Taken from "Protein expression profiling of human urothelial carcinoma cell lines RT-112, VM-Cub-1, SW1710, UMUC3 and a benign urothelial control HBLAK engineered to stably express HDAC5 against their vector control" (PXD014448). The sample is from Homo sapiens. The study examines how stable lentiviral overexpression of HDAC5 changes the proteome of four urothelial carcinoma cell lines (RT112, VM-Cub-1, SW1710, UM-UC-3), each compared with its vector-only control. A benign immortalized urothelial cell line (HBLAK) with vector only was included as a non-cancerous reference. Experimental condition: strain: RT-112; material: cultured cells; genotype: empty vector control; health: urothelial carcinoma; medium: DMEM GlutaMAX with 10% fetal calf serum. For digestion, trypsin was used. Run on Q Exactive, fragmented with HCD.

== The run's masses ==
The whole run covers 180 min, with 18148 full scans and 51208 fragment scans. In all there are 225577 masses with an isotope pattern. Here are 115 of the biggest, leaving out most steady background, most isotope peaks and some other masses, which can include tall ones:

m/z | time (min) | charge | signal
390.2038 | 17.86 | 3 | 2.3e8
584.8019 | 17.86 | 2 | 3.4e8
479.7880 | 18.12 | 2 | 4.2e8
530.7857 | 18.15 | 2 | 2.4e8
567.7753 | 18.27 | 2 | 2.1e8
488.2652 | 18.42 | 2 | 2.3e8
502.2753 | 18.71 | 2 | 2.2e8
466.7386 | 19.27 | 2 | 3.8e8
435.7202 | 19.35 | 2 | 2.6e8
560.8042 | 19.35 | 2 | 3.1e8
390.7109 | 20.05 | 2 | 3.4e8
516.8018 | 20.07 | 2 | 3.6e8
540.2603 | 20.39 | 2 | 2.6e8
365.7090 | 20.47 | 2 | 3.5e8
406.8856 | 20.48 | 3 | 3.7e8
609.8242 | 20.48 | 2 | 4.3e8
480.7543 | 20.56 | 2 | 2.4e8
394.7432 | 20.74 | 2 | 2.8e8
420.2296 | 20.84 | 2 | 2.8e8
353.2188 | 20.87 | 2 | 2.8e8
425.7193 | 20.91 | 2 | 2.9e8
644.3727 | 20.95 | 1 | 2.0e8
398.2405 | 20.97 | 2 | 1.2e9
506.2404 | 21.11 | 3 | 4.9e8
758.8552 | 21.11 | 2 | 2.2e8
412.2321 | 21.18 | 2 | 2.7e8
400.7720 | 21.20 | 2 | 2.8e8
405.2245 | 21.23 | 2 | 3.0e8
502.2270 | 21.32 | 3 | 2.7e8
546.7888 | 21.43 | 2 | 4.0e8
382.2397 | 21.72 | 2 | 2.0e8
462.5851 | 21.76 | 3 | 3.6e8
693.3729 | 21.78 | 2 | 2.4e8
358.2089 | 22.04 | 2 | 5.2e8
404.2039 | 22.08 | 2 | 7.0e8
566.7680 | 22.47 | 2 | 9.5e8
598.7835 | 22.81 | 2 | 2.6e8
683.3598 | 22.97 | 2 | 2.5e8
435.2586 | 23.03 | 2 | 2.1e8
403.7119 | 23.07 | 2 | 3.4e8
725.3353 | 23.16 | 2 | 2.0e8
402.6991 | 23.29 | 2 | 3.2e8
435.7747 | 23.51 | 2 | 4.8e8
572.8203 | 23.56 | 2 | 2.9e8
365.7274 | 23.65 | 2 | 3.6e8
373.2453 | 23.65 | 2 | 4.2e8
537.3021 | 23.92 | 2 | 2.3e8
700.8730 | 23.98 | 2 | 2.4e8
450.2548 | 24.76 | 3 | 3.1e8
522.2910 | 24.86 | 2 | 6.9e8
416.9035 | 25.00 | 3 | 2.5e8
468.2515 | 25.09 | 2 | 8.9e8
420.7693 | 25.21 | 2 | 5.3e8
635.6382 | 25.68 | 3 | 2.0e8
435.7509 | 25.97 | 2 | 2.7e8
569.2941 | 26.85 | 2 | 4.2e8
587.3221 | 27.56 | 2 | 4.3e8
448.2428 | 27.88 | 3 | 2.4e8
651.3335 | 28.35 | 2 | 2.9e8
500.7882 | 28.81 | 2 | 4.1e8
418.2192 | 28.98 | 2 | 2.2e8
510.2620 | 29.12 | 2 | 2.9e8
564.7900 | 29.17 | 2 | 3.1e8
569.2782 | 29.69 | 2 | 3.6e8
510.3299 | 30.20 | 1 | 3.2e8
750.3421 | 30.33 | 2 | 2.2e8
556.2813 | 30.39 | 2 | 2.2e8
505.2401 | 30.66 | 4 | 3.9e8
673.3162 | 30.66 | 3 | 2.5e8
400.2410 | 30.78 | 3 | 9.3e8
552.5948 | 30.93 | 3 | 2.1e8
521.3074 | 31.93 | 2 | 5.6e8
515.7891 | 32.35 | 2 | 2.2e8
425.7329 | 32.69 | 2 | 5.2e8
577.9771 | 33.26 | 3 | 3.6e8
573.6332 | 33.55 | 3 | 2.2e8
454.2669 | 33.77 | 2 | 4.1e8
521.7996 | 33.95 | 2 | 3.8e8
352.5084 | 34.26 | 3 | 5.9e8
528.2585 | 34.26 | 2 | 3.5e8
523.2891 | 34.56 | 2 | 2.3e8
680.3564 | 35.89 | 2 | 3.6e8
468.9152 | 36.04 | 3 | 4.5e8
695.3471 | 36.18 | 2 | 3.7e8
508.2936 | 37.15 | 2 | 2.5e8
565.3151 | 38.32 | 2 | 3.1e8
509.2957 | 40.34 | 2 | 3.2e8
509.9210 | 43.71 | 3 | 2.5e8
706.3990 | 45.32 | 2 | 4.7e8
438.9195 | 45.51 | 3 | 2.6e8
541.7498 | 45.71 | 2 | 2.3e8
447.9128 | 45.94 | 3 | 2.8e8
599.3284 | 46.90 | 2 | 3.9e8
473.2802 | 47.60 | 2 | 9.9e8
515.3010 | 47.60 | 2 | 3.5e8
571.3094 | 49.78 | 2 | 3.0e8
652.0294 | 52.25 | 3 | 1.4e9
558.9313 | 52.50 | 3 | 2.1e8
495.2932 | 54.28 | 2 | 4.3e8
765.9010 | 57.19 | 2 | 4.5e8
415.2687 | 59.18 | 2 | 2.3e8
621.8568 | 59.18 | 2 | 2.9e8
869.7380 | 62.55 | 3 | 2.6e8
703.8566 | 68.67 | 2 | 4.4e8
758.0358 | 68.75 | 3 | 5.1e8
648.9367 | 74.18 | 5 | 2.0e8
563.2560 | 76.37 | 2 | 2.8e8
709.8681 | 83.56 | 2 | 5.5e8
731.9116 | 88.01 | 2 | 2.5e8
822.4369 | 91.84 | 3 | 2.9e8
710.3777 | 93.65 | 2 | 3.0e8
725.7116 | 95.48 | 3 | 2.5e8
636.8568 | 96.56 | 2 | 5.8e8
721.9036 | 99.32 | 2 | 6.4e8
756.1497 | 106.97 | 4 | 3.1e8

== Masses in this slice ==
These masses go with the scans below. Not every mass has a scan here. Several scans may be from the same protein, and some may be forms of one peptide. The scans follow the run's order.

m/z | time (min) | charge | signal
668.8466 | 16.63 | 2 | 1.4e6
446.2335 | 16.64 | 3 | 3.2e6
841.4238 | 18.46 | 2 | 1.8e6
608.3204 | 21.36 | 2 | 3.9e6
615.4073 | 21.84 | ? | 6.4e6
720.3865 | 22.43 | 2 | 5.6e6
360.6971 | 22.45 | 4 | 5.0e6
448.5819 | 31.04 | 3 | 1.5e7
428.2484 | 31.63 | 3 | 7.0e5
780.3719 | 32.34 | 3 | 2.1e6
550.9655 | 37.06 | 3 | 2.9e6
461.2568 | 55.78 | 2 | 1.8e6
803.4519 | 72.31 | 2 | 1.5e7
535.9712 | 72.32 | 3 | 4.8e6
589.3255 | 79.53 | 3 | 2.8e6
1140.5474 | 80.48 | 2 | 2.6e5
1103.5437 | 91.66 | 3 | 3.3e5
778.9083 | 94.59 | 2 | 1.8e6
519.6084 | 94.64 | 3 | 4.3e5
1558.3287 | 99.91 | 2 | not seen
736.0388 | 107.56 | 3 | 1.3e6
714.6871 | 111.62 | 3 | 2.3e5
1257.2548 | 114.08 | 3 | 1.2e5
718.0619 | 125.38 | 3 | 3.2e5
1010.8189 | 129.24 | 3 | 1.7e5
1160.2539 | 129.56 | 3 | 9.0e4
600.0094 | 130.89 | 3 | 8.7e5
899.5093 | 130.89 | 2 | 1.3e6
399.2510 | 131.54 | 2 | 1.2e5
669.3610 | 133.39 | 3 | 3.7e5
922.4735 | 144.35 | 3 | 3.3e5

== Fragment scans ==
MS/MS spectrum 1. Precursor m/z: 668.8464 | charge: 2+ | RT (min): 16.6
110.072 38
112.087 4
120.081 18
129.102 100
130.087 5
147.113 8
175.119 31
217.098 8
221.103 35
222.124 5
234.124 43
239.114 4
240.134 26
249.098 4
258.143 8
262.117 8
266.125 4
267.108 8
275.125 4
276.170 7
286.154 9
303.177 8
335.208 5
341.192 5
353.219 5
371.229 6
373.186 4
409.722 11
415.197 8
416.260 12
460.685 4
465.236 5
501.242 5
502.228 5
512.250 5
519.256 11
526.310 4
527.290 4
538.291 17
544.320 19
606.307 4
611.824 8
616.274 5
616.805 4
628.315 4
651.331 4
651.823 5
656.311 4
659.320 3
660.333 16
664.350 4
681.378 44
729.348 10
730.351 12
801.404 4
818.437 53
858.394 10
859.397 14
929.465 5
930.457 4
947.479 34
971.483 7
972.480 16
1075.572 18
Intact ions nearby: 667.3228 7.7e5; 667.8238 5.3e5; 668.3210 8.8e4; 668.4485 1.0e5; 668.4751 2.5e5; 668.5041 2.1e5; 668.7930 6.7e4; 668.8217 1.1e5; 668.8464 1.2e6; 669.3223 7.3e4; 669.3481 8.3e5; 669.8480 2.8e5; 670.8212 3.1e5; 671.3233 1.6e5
Proposed sequence: NFKEHHQLQR (prob. 99%)
Protein: Dehydrogenase/reductase SDR family member 2, mitochondrial (DHRS2, Q13268)
Identified fragments:
110.072: imm. H
112.087: imm. R-NH3
120.081: imm. F
175.119: y1
234.124: a2
239.114: internal EH-CO
240.134: internal KE-H2O
249.098: internal EH-H2O
258.143: internal KE
262.117: b2
266.125: internal HQ
267.108: internal EH
275.125: internal HH
276.170: internal FK
286.154: y2-NH3
303.177: y2
341.192: y5++
373.186: b3-NH3
409.722: y6++
416.260: y3
465.236: y7-H2O++
501.242: b4-H2O
502.228: b4-NH3
519.256: b4
526.310: y4-H2O
527.290: y4-NH3
538.291: y8++
544.320: y4
611.824: y9++
628.315: a5
656.311: b5
660.333: prec-NH3++
664.350: y5-NH3
681.378: y5
801.404: y6-NH3
818.437: y6
929.465: y7-H2O
930.457: y7-NH3
947.479: y7
1075.572: y8

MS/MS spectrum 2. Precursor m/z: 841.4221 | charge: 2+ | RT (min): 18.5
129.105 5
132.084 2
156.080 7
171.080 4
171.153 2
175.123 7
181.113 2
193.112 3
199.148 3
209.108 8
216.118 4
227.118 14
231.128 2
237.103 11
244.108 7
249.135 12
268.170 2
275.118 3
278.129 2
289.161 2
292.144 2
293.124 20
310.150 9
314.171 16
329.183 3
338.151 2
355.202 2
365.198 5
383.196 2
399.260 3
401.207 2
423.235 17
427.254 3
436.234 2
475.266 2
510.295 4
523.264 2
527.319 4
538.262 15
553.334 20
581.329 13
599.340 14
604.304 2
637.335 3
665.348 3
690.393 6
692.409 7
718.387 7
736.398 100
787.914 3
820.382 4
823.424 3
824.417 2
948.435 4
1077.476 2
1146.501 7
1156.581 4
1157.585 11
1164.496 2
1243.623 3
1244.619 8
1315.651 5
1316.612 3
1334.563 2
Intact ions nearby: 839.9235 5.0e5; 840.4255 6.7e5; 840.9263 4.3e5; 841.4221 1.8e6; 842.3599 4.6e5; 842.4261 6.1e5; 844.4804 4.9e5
Proposed sequence: VQHASPAGAYAHTVN[+0.9840]R selected as M+2 (prob. 35%)
Protein: Alkaline phosphatase, germ cell type (ALPG, P10696), if the peptide is right
Identified fragments:
175.123: y1
365.198: b3
401.207: b9-H2O++
436.234: b4
523.264: b5
1157.585: y11
1244.619: y12
1315.651: y13

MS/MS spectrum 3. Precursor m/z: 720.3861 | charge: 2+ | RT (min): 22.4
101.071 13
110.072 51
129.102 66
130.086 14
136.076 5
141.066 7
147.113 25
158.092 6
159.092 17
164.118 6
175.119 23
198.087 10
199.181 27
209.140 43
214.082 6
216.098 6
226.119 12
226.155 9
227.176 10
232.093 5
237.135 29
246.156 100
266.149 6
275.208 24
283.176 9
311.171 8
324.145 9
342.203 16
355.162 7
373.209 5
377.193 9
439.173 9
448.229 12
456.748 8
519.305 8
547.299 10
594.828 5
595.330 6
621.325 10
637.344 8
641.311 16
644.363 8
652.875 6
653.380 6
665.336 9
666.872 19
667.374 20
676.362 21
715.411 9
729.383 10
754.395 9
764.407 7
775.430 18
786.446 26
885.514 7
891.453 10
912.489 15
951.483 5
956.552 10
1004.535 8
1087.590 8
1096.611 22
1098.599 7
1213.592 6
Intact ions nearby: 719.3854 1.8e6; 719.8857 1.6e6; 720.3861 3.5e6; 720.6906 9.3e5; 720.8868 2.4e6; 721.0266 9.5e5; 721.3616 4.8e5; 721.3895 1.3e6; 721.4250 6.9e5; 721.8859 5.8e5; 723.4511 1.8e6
Proposed sequence: ILDWHVANTDKK (prob. 99%)
Protein: Transaldolase (TALDO1, P37837)
Identified fragments:
110.072: imm. H
129.102: y1-H2O
130.086: y1-NH3
147.113: y1
159.092: imm. W
199.181: a2
227.176: b2
275.208: y2
342.203: b3
373.209: y3-NH3
439.173: internal DWH
456.748: y8++
637.344: a5
665.336: b5
676.362: y6
764.407: b6
775.430: y7
912.489: y8
1213.592: y10

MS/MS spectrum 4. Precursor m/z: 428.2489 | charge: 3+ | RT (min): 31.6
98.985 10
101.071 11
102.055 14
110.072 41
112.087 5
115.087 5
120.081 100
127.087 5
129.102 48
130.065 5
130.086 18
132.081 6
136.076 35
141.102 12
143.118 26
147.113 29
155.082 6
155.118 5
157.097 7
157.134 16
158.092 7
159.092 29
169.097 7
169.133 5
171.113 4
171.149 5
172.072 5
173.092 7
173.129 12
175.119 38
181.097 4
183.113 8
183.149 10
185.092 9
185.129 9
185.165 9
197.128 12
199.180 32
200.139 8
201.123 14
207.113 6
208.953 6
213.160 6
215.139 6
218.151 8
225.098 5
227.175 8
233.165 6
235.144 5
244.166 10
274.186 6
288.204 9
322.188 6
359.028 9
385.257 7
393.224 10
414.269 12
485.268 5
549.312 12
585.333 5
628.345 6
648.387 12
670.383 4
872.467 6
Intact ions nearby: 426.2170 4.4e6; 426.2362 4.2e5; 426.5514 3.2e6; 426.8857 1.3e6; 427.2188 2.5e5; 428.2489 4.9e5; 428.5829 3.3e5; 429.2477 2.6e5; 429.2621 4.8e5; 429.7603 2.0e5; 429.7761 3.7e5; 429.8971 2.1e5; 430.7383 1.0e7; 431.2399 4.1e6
Proposed sequence: LLSPSHVVQFR (prob. 99%)
Protein: Polynucleotide 5'-hydroxyl-kinase NOL9 (NOL9, Q5SY16)
Identified fragments:
101.071: imm. Q
110.072: imm. H
112.087: imm. R-NH3
120.081: imm. F
158.092: y1-NH3
175.119: y1
199.180: a2
227.175: b2
322.188: y2
393.224: y6++
485.268: y8++
549.312: y4
585.333: y10++
648.387: y5
872.467: y7

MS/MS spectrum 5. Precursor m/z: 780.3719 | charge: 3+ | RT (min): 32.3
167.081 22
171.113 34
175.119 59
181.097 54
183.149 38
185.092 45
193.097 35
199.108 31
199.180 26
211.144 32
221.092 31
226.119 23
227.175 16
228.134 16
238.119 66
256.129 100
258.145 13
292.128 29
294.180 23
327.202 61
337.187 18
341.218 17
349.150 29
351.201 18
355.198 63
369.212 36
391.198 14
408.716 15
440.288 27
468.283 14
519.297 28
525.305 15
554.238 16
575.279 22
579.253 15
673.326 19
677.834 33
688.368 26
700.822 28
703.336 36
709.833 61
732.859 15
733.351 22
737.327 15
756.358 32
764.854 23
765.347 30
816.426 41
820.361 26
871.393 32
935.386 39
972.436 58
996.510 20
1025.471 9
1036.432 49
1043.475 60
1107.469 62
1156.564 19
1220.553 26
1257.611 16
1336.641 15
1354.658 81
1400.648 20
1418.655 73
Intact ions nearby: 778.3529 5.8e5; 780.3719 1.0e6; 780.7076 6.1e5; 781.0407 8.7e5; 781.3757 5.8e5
Proposed sequence: IPSAVGYQPTLATDM[+57.0215]GTM[+15.9949]QER (prob. 40%)
Protein: ATP synthase F(1) complex subunit beta, mitochondrial (ATP5F1B, P06576), if the peptide is right
Identified fragments:
175.119: y1
183.149: a2
211.144: b2
341.218: a4
351.201: b4-H2O
369.212: b4
440.288: a5
468.283: b5
525.305: b6
579.253: y4
673.326: y6-CH4SO
688.368: b7
737.327: y6
816.426: b8
996.510: b10-H2O

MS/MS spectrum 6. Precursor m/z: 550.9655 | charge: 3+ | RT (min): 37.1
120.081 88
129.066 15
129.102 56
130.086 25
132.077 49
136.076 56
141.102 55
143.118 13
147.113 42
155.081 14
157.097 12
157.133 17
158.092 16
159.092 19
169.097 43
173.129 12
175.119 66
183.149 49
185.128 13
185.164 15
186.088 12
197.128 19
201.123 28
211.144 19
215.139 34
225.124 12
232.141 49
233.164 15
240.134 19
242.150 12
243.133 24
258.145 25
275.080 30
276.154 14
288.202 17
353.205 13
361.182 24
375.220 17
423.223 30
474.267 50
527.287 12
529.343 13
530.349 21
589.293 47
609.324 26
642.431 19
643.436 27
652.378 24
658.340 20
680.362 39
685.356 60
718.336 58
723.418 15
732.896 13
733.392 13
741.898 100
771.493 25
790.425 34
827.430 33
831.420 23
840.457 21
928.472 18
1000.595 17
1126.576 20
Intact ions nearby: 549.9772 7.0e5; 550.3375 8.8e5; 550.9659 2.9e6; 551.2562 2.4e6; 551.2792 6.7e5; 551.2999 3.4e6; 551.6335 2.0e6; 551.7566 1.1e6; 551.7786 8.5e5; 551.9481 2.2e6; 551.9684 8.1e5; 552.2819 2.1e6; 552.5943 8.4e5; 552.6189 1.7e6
Proposed sequence: APLSRPTPLEDLEGR (prob. 99%)
Protein: Envoplakin (EVPL, Q92817)
Identified fragments:
141.102: a2
158.092: y1-NH3
169.097: b2
175.119: y1
232.141: y2
353.205: b7-H2O++
361.182: y3
474.267: y4
527.287: y14+++
589.293: y5
652.378: internal PLSRPT
685.356: y12++
718.336: y6
723.418: b7
732.896: y13-H2O++
733.392: y13-NH3++
741.898: y13++
790.425: y14++
831.420: y7
928.472: y8
1126.576: y10

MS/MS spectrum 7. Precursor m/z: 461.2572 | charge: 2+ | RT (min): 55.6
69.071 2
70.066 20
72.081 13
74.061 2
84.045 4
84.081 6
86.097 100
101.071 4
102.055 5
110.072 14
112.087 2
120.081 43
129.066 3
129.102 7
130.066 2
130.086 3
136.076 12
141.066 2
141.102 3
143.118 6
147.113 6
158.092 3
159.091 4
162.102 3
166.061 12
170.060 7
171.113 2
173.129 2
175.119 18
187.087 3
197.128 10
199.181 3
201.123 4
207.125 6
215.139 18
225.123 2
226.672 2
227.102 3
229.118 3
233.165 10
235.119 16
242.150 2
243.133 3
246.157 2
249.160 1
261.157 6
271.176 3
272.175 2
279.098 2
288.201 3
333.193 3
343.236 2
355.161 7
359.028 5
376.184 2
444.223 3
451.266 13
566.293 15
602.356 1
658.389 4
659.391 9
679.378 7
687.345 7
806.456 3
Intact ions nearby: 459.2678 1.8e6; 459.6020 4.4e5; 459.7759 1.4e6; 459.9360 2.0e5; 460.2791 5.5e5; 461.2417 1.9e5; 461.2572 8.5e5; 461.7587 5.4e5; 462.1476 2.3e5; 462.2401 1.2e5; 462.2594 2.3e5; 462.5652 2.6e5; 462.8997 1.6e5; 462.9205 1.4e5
Proposed sequence: ELIDYLR (prob. 95%)
Protein: Serine palmitoyltransferase 2 (SPTLC2, O15270) (or a close relative)
Identified fragments:
84.045: imm. E-H2O
86.097: imm. L/I
102.055: a1
112.087: imm. R-NH3
136.076: imm. Y
158.092: y1-NH3
175.119: y1
201.123: internal ID-CO
215.139: a2
225.123: b2-H2O
229.118: internal ID
243.133: b2
271.176: y2-NH3
279.098: internal DY
288.201: y2
451.266: y3
566.293: y4
679.378: y5

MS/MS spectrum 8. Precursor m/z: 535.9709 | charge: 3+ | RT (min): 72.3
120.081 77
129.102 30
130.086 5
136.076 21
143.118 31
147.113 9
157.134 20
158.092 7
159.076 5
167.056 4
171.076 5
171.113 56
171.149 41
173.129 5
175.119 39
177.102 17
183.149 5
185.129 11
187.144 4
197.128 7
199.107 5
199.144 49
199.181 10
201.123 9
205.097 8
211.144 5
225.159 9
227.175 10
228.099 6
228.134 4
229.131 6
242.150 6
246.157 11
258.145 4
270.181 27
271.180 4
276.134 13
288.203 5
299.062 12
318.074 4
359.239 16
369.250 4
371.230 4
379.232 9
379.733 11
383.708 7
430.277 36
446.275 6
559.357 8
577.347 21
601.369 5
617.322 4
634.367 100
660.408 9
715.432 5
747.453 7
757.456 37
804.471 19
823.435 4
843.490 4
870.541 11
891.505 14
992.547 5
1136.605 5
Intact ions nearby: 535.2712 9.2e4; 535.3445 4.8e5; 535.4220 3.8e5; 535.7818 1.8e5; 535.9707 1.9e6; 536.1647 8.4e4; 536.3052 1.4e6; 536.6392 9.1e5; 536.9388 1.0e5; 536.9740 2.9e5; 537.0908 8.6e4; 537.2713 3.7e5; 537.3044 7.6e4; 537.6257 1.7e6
Proposed sequence: VAVVTGSTSGIGFAIAR (prob. 99%)
Protein: Dehydrogenase/reductase SDR family member 2, mitochondrial (DHRS2, Q13268)
Identified fragments:
120.081: imm. F
143.118: a2
157.134: internal AI-CO
158.092: y1-NH3
159.076: internal TG
171.113: b2
173.129: internal VT-CO
175.119: y1
177.102: internal GF-CO
185.129: internal AI
201.123: internal VT
205.097: internal GF
228.134: internal GIG
229.131: y2-NH3
246.157: y2
258.145: internal VTG
270.181: b3
276.134: internal GFA
359.239: y3
369.250: b4
371.230: internal AVVT
430.277: y4
577.347: y5
634.367: y6
747.453: y7
804.471: y8
891.505: y9
992.547: y10
1136.605: y12
Probably mixed in: VVLPTLASLR (2+), giving b2 199.144, y2 288.203, y4 446.275, y5 559.357, y6 660.408, y7 757.456, y8 870.541

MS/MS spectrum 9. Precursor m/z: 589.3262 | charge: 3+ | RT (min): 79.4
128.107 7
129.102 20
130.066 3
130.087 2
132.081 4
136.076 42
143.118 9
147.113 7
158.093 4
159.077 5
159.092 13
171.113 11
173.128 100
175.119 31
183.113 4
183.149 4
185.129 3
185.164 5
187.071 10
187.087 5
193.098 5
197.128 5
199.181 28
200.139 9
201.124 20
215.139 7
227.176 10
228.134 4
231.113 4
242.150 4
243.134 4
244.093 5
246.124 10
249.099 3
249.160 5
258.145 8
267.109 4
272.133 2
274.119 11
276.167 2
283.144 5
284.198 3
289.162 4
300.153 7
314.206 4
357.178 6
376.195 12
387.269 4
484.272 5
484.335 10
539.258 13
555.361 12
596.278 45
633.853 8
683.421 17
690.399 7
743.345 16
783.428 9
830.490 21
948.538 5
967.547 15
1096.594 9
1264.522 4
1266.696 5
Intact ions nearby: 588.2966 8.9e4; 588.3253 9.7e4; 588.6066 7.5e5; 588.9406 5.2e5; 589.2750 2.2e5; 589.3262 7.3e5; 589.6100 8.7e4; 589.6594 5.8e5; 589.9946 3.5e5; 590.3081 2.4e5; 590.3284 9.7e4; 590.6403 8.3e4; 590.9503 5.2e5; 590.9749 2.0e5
Proposed sequence: SLGELGLEHFQAPLVR (prob. 99%)
Protein: Opioid growth factor receptor (OGFR, Q9NZT2)
Identified fragments:
143.118: internal LG-CO
158.093: y1-NH3
159.077: internal GE-CO
171.113: internal LG
173.128: a2
175.119: y1
183.113: b2-H2O
187.071: internal GE
201.124: b2
215.139: internal EL-CO
243.134: internal EL
249.099: internal EH-H2O
258.145: b3
267.109: internal EH
284.198: internal LGL
300.153: internal LGE
357.178: internal GELG
387.269: y3
484.272: y8++
555.361: y5
633.853: y11++
683.421: y6
690.399: y12++
783.428: y14++
830.490: y7
967.547: y8
1096.594: y9
1266.696: y11

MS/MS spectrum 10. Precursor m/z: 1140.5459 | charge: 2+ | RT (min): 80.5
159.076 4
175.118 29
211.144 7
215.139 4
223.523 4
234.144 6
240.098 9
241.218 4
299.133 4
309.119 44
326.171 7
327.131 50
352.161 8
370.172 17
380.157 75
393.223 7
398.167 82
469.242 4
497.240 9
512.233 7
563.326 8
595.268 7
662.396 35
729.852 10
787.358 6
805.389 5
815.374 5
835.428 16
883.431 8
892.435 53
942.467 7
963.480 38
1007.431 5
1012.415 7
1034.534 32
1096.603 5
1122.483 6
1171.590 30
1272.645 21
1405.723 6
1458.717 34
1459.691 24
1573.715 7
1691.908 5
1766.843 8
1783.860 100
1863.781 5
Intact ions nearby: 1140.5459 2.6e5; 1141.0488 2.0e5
Proposed sequence: [-17.0265]-QQSAVPLDGETHAGEDVAVFAR (prob. 99%)
Protein: Alkaline phosphatase, germ cell type (ALPG, P10696)
Identified fragments:
159.076: internal SA
175.118: y1
211.144: internal PL
240.098: b2
299.133: a3
309.119: b3-H2O
326.171: internal PLD
327.131: b3
370.172: a4
380.157: b4-H2O
393.223: y3
398.167: b4
469.242: a5
497.240: b5
512.233: internal PLDGE
563.326: y5
662.396: y6
729.852: y14++
787.358: y15++
883.431: y17-H2O++
892.435: y17++
963.480: y9
1034.534: y10
1171.590: y11
1272.645: y12
1458.717: y14
1573.715: y15
1766.843: y17-NH3
1783.860: y17

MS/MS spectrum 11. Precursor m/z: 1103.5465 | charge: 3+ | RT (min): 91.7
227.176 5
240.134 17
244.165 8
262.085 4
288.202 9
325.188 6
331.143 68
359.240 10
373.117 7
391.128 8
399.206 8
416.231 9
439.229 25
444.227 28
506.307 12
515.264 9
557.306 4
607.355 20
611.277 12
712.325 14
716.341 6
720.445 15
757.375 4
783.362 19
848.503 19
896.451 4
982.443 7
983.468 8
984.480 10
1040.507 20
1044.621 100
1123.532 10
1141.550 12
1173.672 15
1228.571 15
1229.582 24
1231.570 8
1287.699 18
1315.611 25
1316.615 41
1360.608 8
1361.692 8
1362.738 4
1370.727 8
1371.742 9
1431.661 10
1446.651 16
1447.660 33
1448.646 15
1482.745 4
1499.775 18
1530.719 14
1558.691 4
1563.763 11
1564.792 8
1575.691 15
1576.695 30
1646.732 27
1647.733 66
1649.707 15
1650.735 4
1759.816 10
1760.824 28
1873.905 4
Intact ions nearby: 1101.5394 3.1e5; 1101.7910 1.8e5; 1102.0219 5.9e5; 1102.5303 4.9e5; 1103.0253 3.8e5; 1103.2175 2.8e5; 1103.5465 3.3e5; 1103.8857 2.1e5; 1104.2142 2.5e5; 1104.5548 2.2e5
Proposed sequence: LSQTSNVDKEEEAVTIEM[+15.9949]NEPVQLTFALR selected as M+1 (prob. 80%); LSQTSNVDKEEEAVTIEM[+15.9949]N[+0.9840]EPVQLTFALR (prob. 10%)
Deamidation and a 13C precursor both add about 1 Da.
Protein: Proliferating cell nuclear antigen (PCNA, P12004)
Identified fragments (best match):
288.202: y2
325.188: internal PVQ
359.240: y3
373.117: internal EM[+15.9949]N-H2O
391.128: internal EM[+15.9949]N
506.307: y4
607.355: y5
716.341: b13++
720.445: y6
848.503: y7
1044.621: y9
1123.532: b20-H2O++
1173.672: y10
1231.570: b11
1287.699: y11
1360.608: b12
1431.661: b13
1499.775: y13-CH4SO
1530.719: b14
1563.763: y13
1873.905: b17

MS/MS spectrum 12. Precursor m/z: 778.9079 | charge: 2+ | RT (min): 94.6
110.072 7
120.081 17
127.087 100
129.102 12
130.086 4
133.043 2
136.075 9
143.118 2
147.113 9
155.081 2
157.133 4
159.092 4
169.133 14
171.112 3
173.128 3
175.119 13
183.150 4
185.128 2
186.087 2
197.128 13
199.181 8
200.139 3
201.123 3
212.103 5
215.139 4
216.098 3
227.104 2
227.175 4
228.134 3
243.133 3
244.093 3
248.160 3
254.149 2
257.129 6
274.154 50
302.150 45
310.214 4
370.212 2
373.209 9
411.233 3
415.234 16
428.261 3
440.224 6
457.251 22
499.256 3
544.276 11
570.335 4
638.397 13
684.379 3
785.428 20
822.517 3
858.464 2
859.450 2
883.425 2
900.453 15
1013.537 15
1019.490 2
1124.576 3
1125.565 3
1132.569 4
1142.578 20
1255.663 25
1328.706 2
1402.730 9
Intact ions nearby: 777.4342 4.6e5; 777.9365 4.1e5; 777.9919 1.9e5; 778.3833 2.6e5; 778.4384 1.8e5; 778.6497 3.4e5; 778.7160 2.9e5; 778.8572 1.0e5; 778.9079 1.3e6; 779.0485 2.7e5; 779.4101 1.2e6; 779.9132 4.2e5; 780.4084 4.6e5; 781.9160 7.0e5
Proposed sequence: [+57.0215]-PFLELDTNLPANR (prob. 85%)
Protein: D-dopachrome decarboxylase (DDT, P30046) (or a close relative)
Identified fragments:
120.081: imm. F
127.087: a1
155.081: b1
175.119: y1
186.087: internal AN
200.139: internal NL-CO
215.139: internal LE-CO
216.098: internal TN
228.134: internal NL
243.133: internal LE
274.154: a2
302.150: b2
415.234: b3
440.224: y4-NH3
457.251: y4
544.276: b4
570.335: y5
684.379: y6
785.428: y7
883.425: y8-NH3
900.453: y8
1013.537: y9
1124.576: y10-H2O
1142.578: y10
1255.663: y11
1402.730: y12

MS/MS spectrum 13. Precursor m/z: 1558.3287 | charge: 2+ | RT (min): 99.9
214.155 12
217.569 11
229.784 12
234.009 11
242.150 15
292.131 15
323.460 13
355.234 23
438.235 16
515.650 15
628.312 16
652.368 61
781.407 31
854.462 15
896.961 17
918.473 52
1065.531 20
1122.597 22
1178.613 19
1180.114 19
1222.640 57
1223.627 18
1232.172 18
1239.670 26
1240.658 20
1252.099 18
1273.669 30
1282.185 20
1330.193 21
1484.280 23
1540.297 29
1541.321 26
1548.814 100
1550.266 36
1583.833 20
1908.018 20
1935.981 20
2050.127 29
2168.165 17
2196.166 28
Proposed sequence: QLLLTADDRVNPC[+57.0215]IGGVILFHETLYQK selected as M+2 (prob. 99%)
Protein: Fructose-bisphosphate aldolase A (ALDOA, P04075)
Identified fragments:
214.155: a2
242.150: b2
292.131: internal YQ
355.234: b3
438.235: y3
652.368: y5
781.407: y6
918.473: y7
1065.531: y8
1122.597: y19++
1178.613: y9
1180.114: y20++
1222.640: b11-NH3
1239.670: b11
1273.669: y10-H2O
1282.185: b23++
1330.193: b24-NH3++
1484.280: b26++
1548.814: prec-NH3++
2196.166: b20

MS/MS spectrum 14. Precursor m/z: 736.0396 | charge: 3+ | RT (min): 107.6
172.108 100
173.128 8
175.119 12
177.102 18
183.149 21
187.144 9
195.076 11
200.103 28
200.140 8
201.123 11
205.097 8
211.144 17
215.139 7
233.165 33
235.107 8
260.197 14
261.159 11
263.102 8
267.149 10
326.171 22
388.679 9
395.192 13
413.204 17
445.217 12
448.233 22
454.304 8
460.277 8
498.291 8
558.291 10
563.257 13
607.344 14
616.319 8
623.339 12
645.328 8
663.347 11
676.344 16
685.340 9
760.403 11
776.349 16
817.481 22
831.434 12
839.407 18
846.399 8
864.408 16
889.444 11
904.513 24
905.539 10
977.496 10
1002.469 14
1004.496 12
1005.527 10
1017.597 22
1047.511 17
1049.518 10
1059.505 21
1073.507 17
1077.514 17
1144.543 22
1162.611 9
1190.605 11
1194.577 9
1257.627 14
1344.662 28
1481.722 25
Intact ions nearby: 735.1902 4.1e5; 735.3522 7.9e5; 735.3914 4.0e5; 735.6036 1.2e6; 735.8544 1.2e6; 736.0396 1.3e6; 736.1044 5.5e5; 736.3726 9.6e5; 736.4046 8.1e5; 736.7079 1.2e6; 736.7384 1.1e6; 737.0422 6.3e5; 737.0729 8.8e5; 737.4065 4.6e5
Proposed sequence: M[+15.9949]SIFVVGINPEGPAAADGRMR selected as M+2 (prob. 25%); MSIFVVGINPEGPAAADGRM[+15.9949]R selected as M+2 (prob. 20%)
Positional isomers that this scan does not fully resolve.
Protein: InaD-like protein (PATJ, Q8NI35), if the peptide is right
Identified fragments (best match):
175.119: y1
977.496: b9
1481.722: b15-H2O

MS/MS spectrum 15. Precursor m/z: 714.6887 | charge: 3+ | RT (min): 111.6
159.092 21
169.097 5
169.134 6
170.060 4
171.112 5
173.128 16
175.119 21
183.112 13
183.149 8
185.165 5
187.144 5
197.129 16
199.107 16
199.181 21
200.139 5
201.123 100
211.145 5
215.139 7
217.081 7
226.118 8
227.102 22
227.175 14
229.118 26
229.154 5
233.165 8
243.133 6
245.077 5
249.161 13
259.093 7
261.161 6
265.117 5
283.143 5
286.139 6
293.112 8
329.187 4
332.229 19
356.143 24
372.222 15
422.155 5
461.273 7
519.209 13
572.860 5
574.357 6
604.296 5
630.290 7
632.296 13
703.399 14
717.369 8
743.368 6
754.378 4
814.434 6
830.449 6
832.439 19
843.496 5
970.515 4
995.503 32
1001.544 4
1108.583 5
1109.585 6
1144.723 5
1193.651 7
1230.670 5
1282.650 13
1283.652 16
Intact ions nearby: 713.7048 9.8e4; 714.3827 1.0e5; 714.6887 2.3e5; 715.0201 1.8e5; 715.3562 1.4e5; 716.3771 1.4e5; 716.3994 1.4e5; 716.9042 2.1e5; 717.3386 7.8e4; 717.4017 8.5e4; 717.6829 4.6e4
Proposed sequence: DLPEEYLSSIYEEIEGKK (prob. 99%)
Protein: Brefeldin A-inhibited guanine nucleotide-exchange protein 2 (ARFGEF2, Q9Y6D5)
Identified fragments:
201.123: a2
229.118: b2
332.229: y3
356.143: internal PEE
422.155: internal EEY
461.273: y4
519.209: internal PEEY
574.357: y5
632.296: internal PEEYL
703.399: y6
814.434: y7-H2O
832.439: y7
995.503: y8
1108.583: y9
1109.585: y9 isotope
1282.650: y11
1283.652: y11 isotope

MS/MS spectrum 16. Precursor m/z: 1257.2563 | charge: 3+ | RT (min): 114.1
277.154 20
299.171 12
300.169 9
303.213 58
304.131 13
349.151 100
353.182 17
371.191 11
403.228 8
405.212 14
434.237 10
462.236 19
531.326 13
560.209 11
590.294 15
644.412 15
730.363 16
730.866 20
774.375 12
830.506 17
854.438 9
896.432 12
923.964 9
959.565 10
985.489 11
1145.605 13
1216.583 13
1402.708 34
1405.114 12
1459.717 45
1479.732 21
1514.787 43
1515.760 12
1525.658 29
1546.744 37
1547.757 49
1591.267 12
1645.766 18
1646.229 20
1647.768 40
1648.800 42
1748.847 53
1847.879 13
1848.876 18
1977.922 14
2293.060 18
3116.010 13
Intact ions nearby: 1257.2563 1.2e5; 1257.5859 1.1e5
Proposed sequence: GQYLQLQELEC[+57.0215]DWEEVTTSGPC[+57.0215]GEESVLLDRK selected as M+1 (prob. 90%)
Protein: Envoplakin (EVPL, Q92817)
Identified fragments:
277.154: internal YL
303.213: y2
349.151: b3
353.182: internal LQE-H2O
371.191: internal LQE
405.212: internal QYL
434.237: a4
462.236: b4
531.326: y4
590.294: b5
644.412: y5
730.363: y13++
730.866: y13++ isotope
830.506: y7
959.565: y8
1145.605: y10
1402.708: y12
1405.114: y24++
1459.717: y13
1546.744: y14
1547.757: y14 isotope
1645.766: y28-NH3++
1647.768: y15
1748.847: y16
1847.879: y31-NH3++

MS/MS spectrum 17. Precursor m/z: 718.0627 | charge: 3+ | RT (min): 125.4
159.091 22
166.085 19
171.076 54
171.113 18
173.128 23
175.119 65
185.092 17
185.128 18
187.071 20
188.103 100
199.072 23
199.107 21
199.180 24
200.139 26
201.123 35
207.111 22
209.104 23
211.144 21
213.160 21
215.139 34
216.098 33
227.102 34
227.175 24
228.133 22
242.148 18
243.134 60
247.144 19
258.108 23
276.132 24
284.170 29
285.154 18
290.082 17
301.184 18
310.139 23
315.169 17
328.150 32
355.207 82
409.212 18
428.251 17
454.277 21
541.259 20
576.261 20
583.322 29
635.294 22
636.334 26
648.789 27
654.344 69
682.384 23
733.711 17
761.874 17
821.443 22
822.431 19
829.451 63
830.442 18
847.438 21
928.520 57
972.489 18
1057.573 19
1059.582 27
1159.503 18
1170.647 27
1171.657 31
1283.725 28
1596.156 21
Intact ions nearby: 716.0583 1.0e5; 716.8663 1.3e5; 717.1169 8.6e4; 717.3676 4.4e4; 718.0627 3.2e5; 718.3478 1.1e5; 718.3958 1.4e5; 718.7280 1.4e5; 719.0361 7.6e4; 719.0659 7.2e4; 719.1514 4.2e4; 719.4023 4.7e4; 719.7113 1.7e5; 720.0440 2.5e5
Proposed sequence: NTPETVNLIIEVFVEVAHK (prob. 99%)
Protein: Exportin-4 (XPO4, Q9C0E2)
Identified fragments:
188.103: a2
199.072: b2-NH3
216.098: b2
284.170: y2
285.154: a3
310.139: internal TPE-H2O
328.150: internal TPE
355.207: y3
428.251: internal TVNL
454.277: y4
541.259: internal PETVN
583.322: y5
654.344: internal PETVNL
682.384: y6
829.451: y7
928.520: y8
1057.573: y9
1170.647: y10
1171.657: y10 isotope
1283.725: y11

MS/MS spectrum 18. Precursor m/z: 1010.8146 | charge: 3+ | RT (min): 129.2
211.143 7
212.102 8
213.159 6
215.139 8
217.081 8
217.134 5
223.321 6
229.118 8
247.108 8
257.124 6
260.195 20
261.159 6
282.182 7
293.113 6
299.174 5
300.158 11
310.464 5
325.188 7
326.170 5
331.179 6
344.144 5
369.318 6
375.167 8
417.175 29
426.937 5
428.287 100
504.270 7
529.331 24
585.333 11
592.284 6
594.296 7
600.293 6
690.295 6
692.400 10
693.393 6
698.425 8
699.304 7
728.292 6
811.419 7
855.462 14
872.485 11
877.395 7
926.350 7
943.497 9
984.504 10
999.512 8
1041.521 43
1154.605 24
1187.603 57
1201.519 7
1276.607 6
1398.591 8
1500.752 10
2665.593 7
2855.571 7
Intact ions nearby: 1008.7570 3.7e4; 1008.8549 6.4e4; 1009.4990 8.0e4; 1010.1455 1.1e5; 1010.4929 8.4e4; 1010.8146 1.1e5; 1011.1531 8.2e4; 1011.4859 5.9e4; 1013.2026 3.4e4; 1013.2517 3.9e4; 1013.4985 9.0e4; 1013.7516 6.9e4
Proposed sequence: AVSEEC[+57.0215]SYFLQTLC[+57.0215]SVLGEYYTPALK selected as M+2 (prob. 55%); AVSEEC[+57.0215]SYFLQ[+0.9840]TLC[+57.0215]SVLGEYYTPALK selected as M+1 (prob. 30%)
Deamidation and a 13C precursor both add about 1 Da.
Protein: A-kinase anchor protein 9 (AKAP9, Q99996)
Identified fragments (best match):
213.159: internal VL
215.139: internal TL
217.081: internal SE
260.195: y2
261.159: internal FL
282.182: internal PAL
293.113: internal EY
300.158: internal LGE
375.167: internal TLC[+57.0215]
428.287: y4
529.331: y5
692.400: y6
855.462: y7
926.350: b8
984.504: y8
1041.521: y9
1154.605: y10
1398.591: b12-NH3
1500.752: y13

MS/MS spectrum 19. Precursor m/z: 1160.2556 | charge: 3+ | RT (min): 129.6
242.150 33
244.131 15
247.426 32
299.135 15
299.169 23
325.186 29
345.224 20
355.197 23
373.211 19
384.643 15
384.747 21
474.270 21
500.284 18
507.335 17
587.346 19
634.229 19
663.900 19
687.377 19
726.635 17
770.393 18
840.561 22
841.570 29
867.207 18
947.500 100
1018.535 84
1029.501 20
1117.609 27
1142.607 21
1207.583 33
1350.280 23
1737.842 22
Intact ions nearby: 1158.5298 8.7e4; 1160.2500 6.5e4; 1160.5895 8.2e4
Proposed sequence: LVWTPLLAAYSIGLQNC[+57.0215]DDTEVASLC[+57.0215]LEGIR selected as M+1 (prob. 55%)
Protein: Brefeldin A-inhibited guanine nucleotide-exchange protein 2 (ARFGEF2, Q9Y6D5), if the peptide is right
Identified fragments:
299.169: internal GLQ
345.224: y3
474.270: y4
500.284: b4
587.346: y5
947.500: y8
1018.535: y9
1117.609: y10

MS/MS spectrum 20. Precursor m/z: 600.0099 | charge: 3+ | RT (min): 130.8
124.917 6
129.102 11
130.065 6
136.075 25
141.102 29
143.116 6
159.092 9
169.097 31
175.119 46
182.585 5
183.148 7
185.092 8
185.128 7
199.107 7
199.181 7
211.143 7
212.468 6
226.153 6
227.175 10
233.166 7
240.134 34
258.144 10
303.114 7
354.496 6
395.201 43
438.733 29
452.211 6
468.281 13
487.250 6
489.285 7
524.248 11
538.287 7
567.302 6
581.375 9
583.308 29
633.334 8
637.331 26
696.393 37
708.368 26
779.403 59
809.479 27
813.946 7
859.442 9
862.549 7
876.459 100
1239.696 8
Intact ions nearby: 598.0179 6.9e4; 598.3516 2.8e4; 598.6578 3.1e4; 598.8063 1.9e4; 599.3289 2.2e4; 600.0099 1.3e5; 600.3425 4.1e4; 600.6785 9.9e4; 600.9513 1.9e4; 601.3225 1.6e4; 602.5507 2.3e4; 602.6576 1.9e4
Proposed sequence: DPLSGLLLLPAALEGYR (prob. 99%)
Protein: Envoplakin (EVPL, Q92817)
Identified fragments:
136.075: imm. Y
141.102: internal PA-CO
169.097: internal PA
175.119: y1
183.148: internal PL-CO
185.092: a2
185.128: internal AL
199.181: internal LL-CO
211.143: internal PL
227.175: internal LL
240.134: internal PAA
258.144: internal LSG
395.201: y3
438.733: y8++
452.211: b5-H2O
468.281: internal PLSGL
524.248: y4
583.308: b6
637.331: y5
696.393: b7
708.368: y6
779.403: y7
809.479: b8
876.459: y8

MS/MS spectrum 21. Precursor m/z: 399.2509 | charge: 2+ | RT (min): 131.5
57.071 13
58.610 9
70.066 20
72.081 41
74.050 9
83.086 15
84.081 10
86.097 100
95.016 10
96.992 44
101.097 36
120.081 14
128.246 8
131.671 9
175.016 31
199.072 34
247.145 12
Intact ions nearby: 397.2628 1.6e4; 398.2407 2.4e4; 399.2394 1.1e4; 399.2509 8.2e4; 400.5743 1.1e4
Proposed sequence: FVPPIPK (prob. 60%)
Protein: Fidgetin-like protein 1 (FIGNL1, Q6PIW4), if the peptide is right
Identified fragments:
70.066: imm. P
72.081: imm. V
84.081: imm. K-NH3
86.097: imm. L/I
120.081: imm. F
247.145: b2

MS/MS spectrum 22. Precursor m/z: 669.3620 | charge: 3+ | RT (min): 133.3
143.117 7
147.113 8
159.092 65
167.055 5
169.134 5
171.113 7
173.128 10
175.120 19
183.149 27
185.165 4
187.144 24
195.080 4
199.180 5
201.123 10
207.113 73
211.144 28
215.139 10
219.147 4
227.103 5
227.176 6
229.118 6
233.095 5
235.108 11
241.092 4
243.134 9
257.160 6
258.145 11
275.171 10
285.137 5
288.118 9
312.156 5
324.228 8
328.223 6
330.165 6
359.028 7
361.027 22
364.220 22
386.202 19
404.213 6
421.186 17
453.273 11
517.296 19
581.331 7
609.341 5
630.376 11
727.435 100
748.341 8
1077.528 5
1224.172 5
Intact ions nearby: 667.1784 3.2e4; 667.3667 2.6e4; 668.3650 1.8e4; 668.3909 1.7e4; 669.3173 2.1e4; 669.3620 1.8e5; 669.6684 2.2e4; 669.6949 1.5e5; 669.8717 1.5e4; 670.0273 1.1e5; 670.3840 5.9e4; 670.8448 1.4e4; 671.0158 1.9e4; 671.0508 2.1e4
Proposed sequence: SFWMTLLTDALPLLEQK (prob. 99%)
Protein: Nuclear pore complex protein Nup85 (NUP85, Q9BW27)
Identified fragments:
147.113: y1
159.092: imm. W
183.149: internal LP-CO
187.144: internal TL-CO
199.180: internal LL-CO
207.113: a2
211.144: internal LP
215.139: internal TL
227.176: internal LL
233.095: internal MT
235.108: b2
243.134: internal LE
257.160: y2-H2O
258.145: y2-NH3
275.171: y2
288.118: internal TDA
312.156: internal LTD-H2O
324.228: internal LPL
328.223: internal TLL
330.165: internal LTD
364.220: y6++
386.202: y3-H2O
404.213: y3
421.186: b3
453.273: internal PLLE
517.296: y4
581.331: internal PLLEQ
630.376: y5
727.435: y6
748.341: b6-H2O

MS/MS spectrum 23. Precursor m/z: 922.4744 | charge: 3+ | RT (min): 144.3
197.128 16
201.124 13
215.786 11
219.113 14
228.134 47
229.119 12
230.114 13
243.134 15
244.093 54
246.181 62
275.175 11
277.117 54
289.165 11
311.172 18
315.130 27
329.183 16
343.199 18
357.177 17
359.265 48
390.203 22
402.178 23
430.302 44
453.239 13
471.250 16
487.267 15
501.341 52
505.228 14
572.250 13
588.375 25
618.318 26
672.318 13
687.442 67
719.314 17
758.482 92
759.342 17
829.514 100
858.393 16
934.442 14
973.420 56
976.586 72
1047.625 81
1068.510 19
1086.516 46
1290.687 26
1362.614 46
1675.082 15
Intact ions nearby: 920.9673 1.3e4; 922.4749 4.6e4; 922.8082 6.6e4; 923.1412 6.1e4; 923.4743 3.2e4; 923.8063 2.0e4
Proposed sequence: AGWSLEDVDIFEINEAFAAVSAAIVK (prob. 99%)
Protein: Acetyl-CoA acetyltransferase, cytosolic (ACAT2, Q9BWD1)
Identified fragments:
201.124: internal SL
219.113: internal AF
228.134: internal IN
229.119: internal DI
230.114: internal SAA
243.134: internal LE
244.093: internal NE
246.181: y2
277.117: internal FE
315.130: internal NEA
329.183: internal AAVS
343.199: internal SAAI
357.177: internal EIN
359.265: y3
390.203: internal IFE
402.178: b4
430.302: y4
501.341: y5
505.228: internal DIFE
588.375: y6
687.442: y7
758.482: y8
759.342: b7
829.514: y9
858.393: b8
973.420: b9
976.586: y10
1047.625: y11
1068.510: b10-H2O
1086.516: b10
1290.687: y13
1362.614: b12

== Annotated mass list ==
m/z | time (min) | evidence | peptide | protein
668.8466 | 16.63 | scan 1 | NFKEHHQLQR | DHRS2
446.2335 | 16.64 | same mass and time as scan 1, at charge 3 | NFKEHHQLQR | DHRS2
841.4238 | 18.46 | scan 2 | VQHASPAGAYAHTVN[+0.9840]R selected as M+2 (only a guess) | ALPG, if the peptide is right
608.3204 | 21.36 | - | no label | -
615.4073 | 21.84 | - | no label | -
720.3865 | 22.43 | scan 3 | ILDWHVANTDKK | TALDO1
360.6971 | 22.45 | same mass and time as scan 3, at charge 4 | ILDWHVANTDKK | TALDO1
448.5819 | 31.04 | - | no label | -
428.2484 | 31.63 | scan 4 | LLSPSHVVQFR | NOL9
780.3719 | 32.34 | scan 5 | IPSAVGYQPTLATDM[+57.0215]GTM[+15.9949]QER (only a guess) | ATP5F1B, if the peptide is right
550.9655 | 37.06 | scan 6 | APLSRPTPLEDLEGR | EVPL
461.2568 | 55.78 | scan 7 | ELIDYLR | SPTLC2 (or a close relative)
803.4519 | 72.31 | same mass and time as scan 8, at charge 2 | VAVVTGSTSGIGFAIAR | DHRS2
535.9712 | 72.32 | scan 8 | VAVVTGSTSGIGFAIAR | DHRS2
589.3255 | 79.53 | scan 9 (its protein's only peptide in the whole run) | SLGELGLEHFQAPLVR | OGFR (rests on one peptide)
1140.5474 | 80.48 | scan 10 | [-17.0265]-QQSAVPLDGETHAGEDVAVFAR | ALPG
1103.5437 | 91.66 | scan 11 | LSQTSNVDKEEEAVTIEM[+15.9949]NEPVQLTFALR selected as M+1 (uncertain) | PCNA
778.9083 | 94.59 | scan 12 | [+57.0215]-PFLELDTNLPANR | DDT (or a close relative)
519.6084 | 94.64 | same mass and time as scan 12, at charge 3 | [+57.0215]-PFLELDTNLPANR | DDT (or a close relative)
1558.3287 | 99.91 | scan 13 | QLLLTADDRVNPC[+57.0215]IGGVILFHETLYQK selected as M+2 | ALDOA
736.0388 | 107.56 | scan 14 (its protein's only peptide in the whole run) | M[+15.9949]SIFVVGINPEGPAAADGRMR selected as M+2 (only a guess) | PATJ, if the peptide is right (rests on one peptide)
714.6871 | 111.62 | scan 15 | DLPEEYLSSIYEEIEGKK | ARFGEF2
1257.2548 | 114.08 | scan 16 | GQYLQLQELEC[+57.0215]DWEEVTTSGPC[+57.0215]GEESVLLDRK selected as M+1 | EVPL
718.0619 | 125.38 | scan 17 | NTPETVNLIIEVFVEVAHK | XPO4
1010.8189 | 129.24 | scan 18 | AVSEEC[+57.0215]SYFLQTLC[+57.0215]SVLGEYYTPALK selected as M+2 (uncertain) | AKAP9
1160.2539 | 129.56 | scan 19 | LVWTPLLAAYSIGLQNC[+57.0215]DDTEVASLC[+57.0215]LEGIR selected as M+1 (uncertain) | ARFGEF2, if the peptide is right
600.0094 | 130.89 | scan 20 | DPLSGLLLLPAALEGYR | EVPL
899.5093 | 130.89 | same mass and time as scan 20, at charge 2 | DPLSGLLLLPAALEGYR | EVPL
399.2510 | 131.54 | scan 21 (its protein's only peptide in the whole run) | FVPPIPK (uncertain) | FIGNL1, if the peptide is right (rests on one peptide)
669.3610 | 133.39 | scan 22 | SFWMTLLTDALPLLEQK | NUP85
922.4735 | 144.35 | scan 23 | AGWSLEDVDIFEINEAFAAVSAAIVK | ACAT2

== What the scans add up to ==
- Scans 1 and 8: 2 peptides of Dehydrogenase/reductase SDR family member 2, mitochondrial (DHRS2, Q13268). These scans cover residues 38-54 and 235-244 of its 280 residues.
- Scans 6, 16 and 20: 3 peptides of Envoplakin (EVPL, Q92817). These scans cover residues 551-565, 1711-1742 and 2003-2019 of its 2033 residues.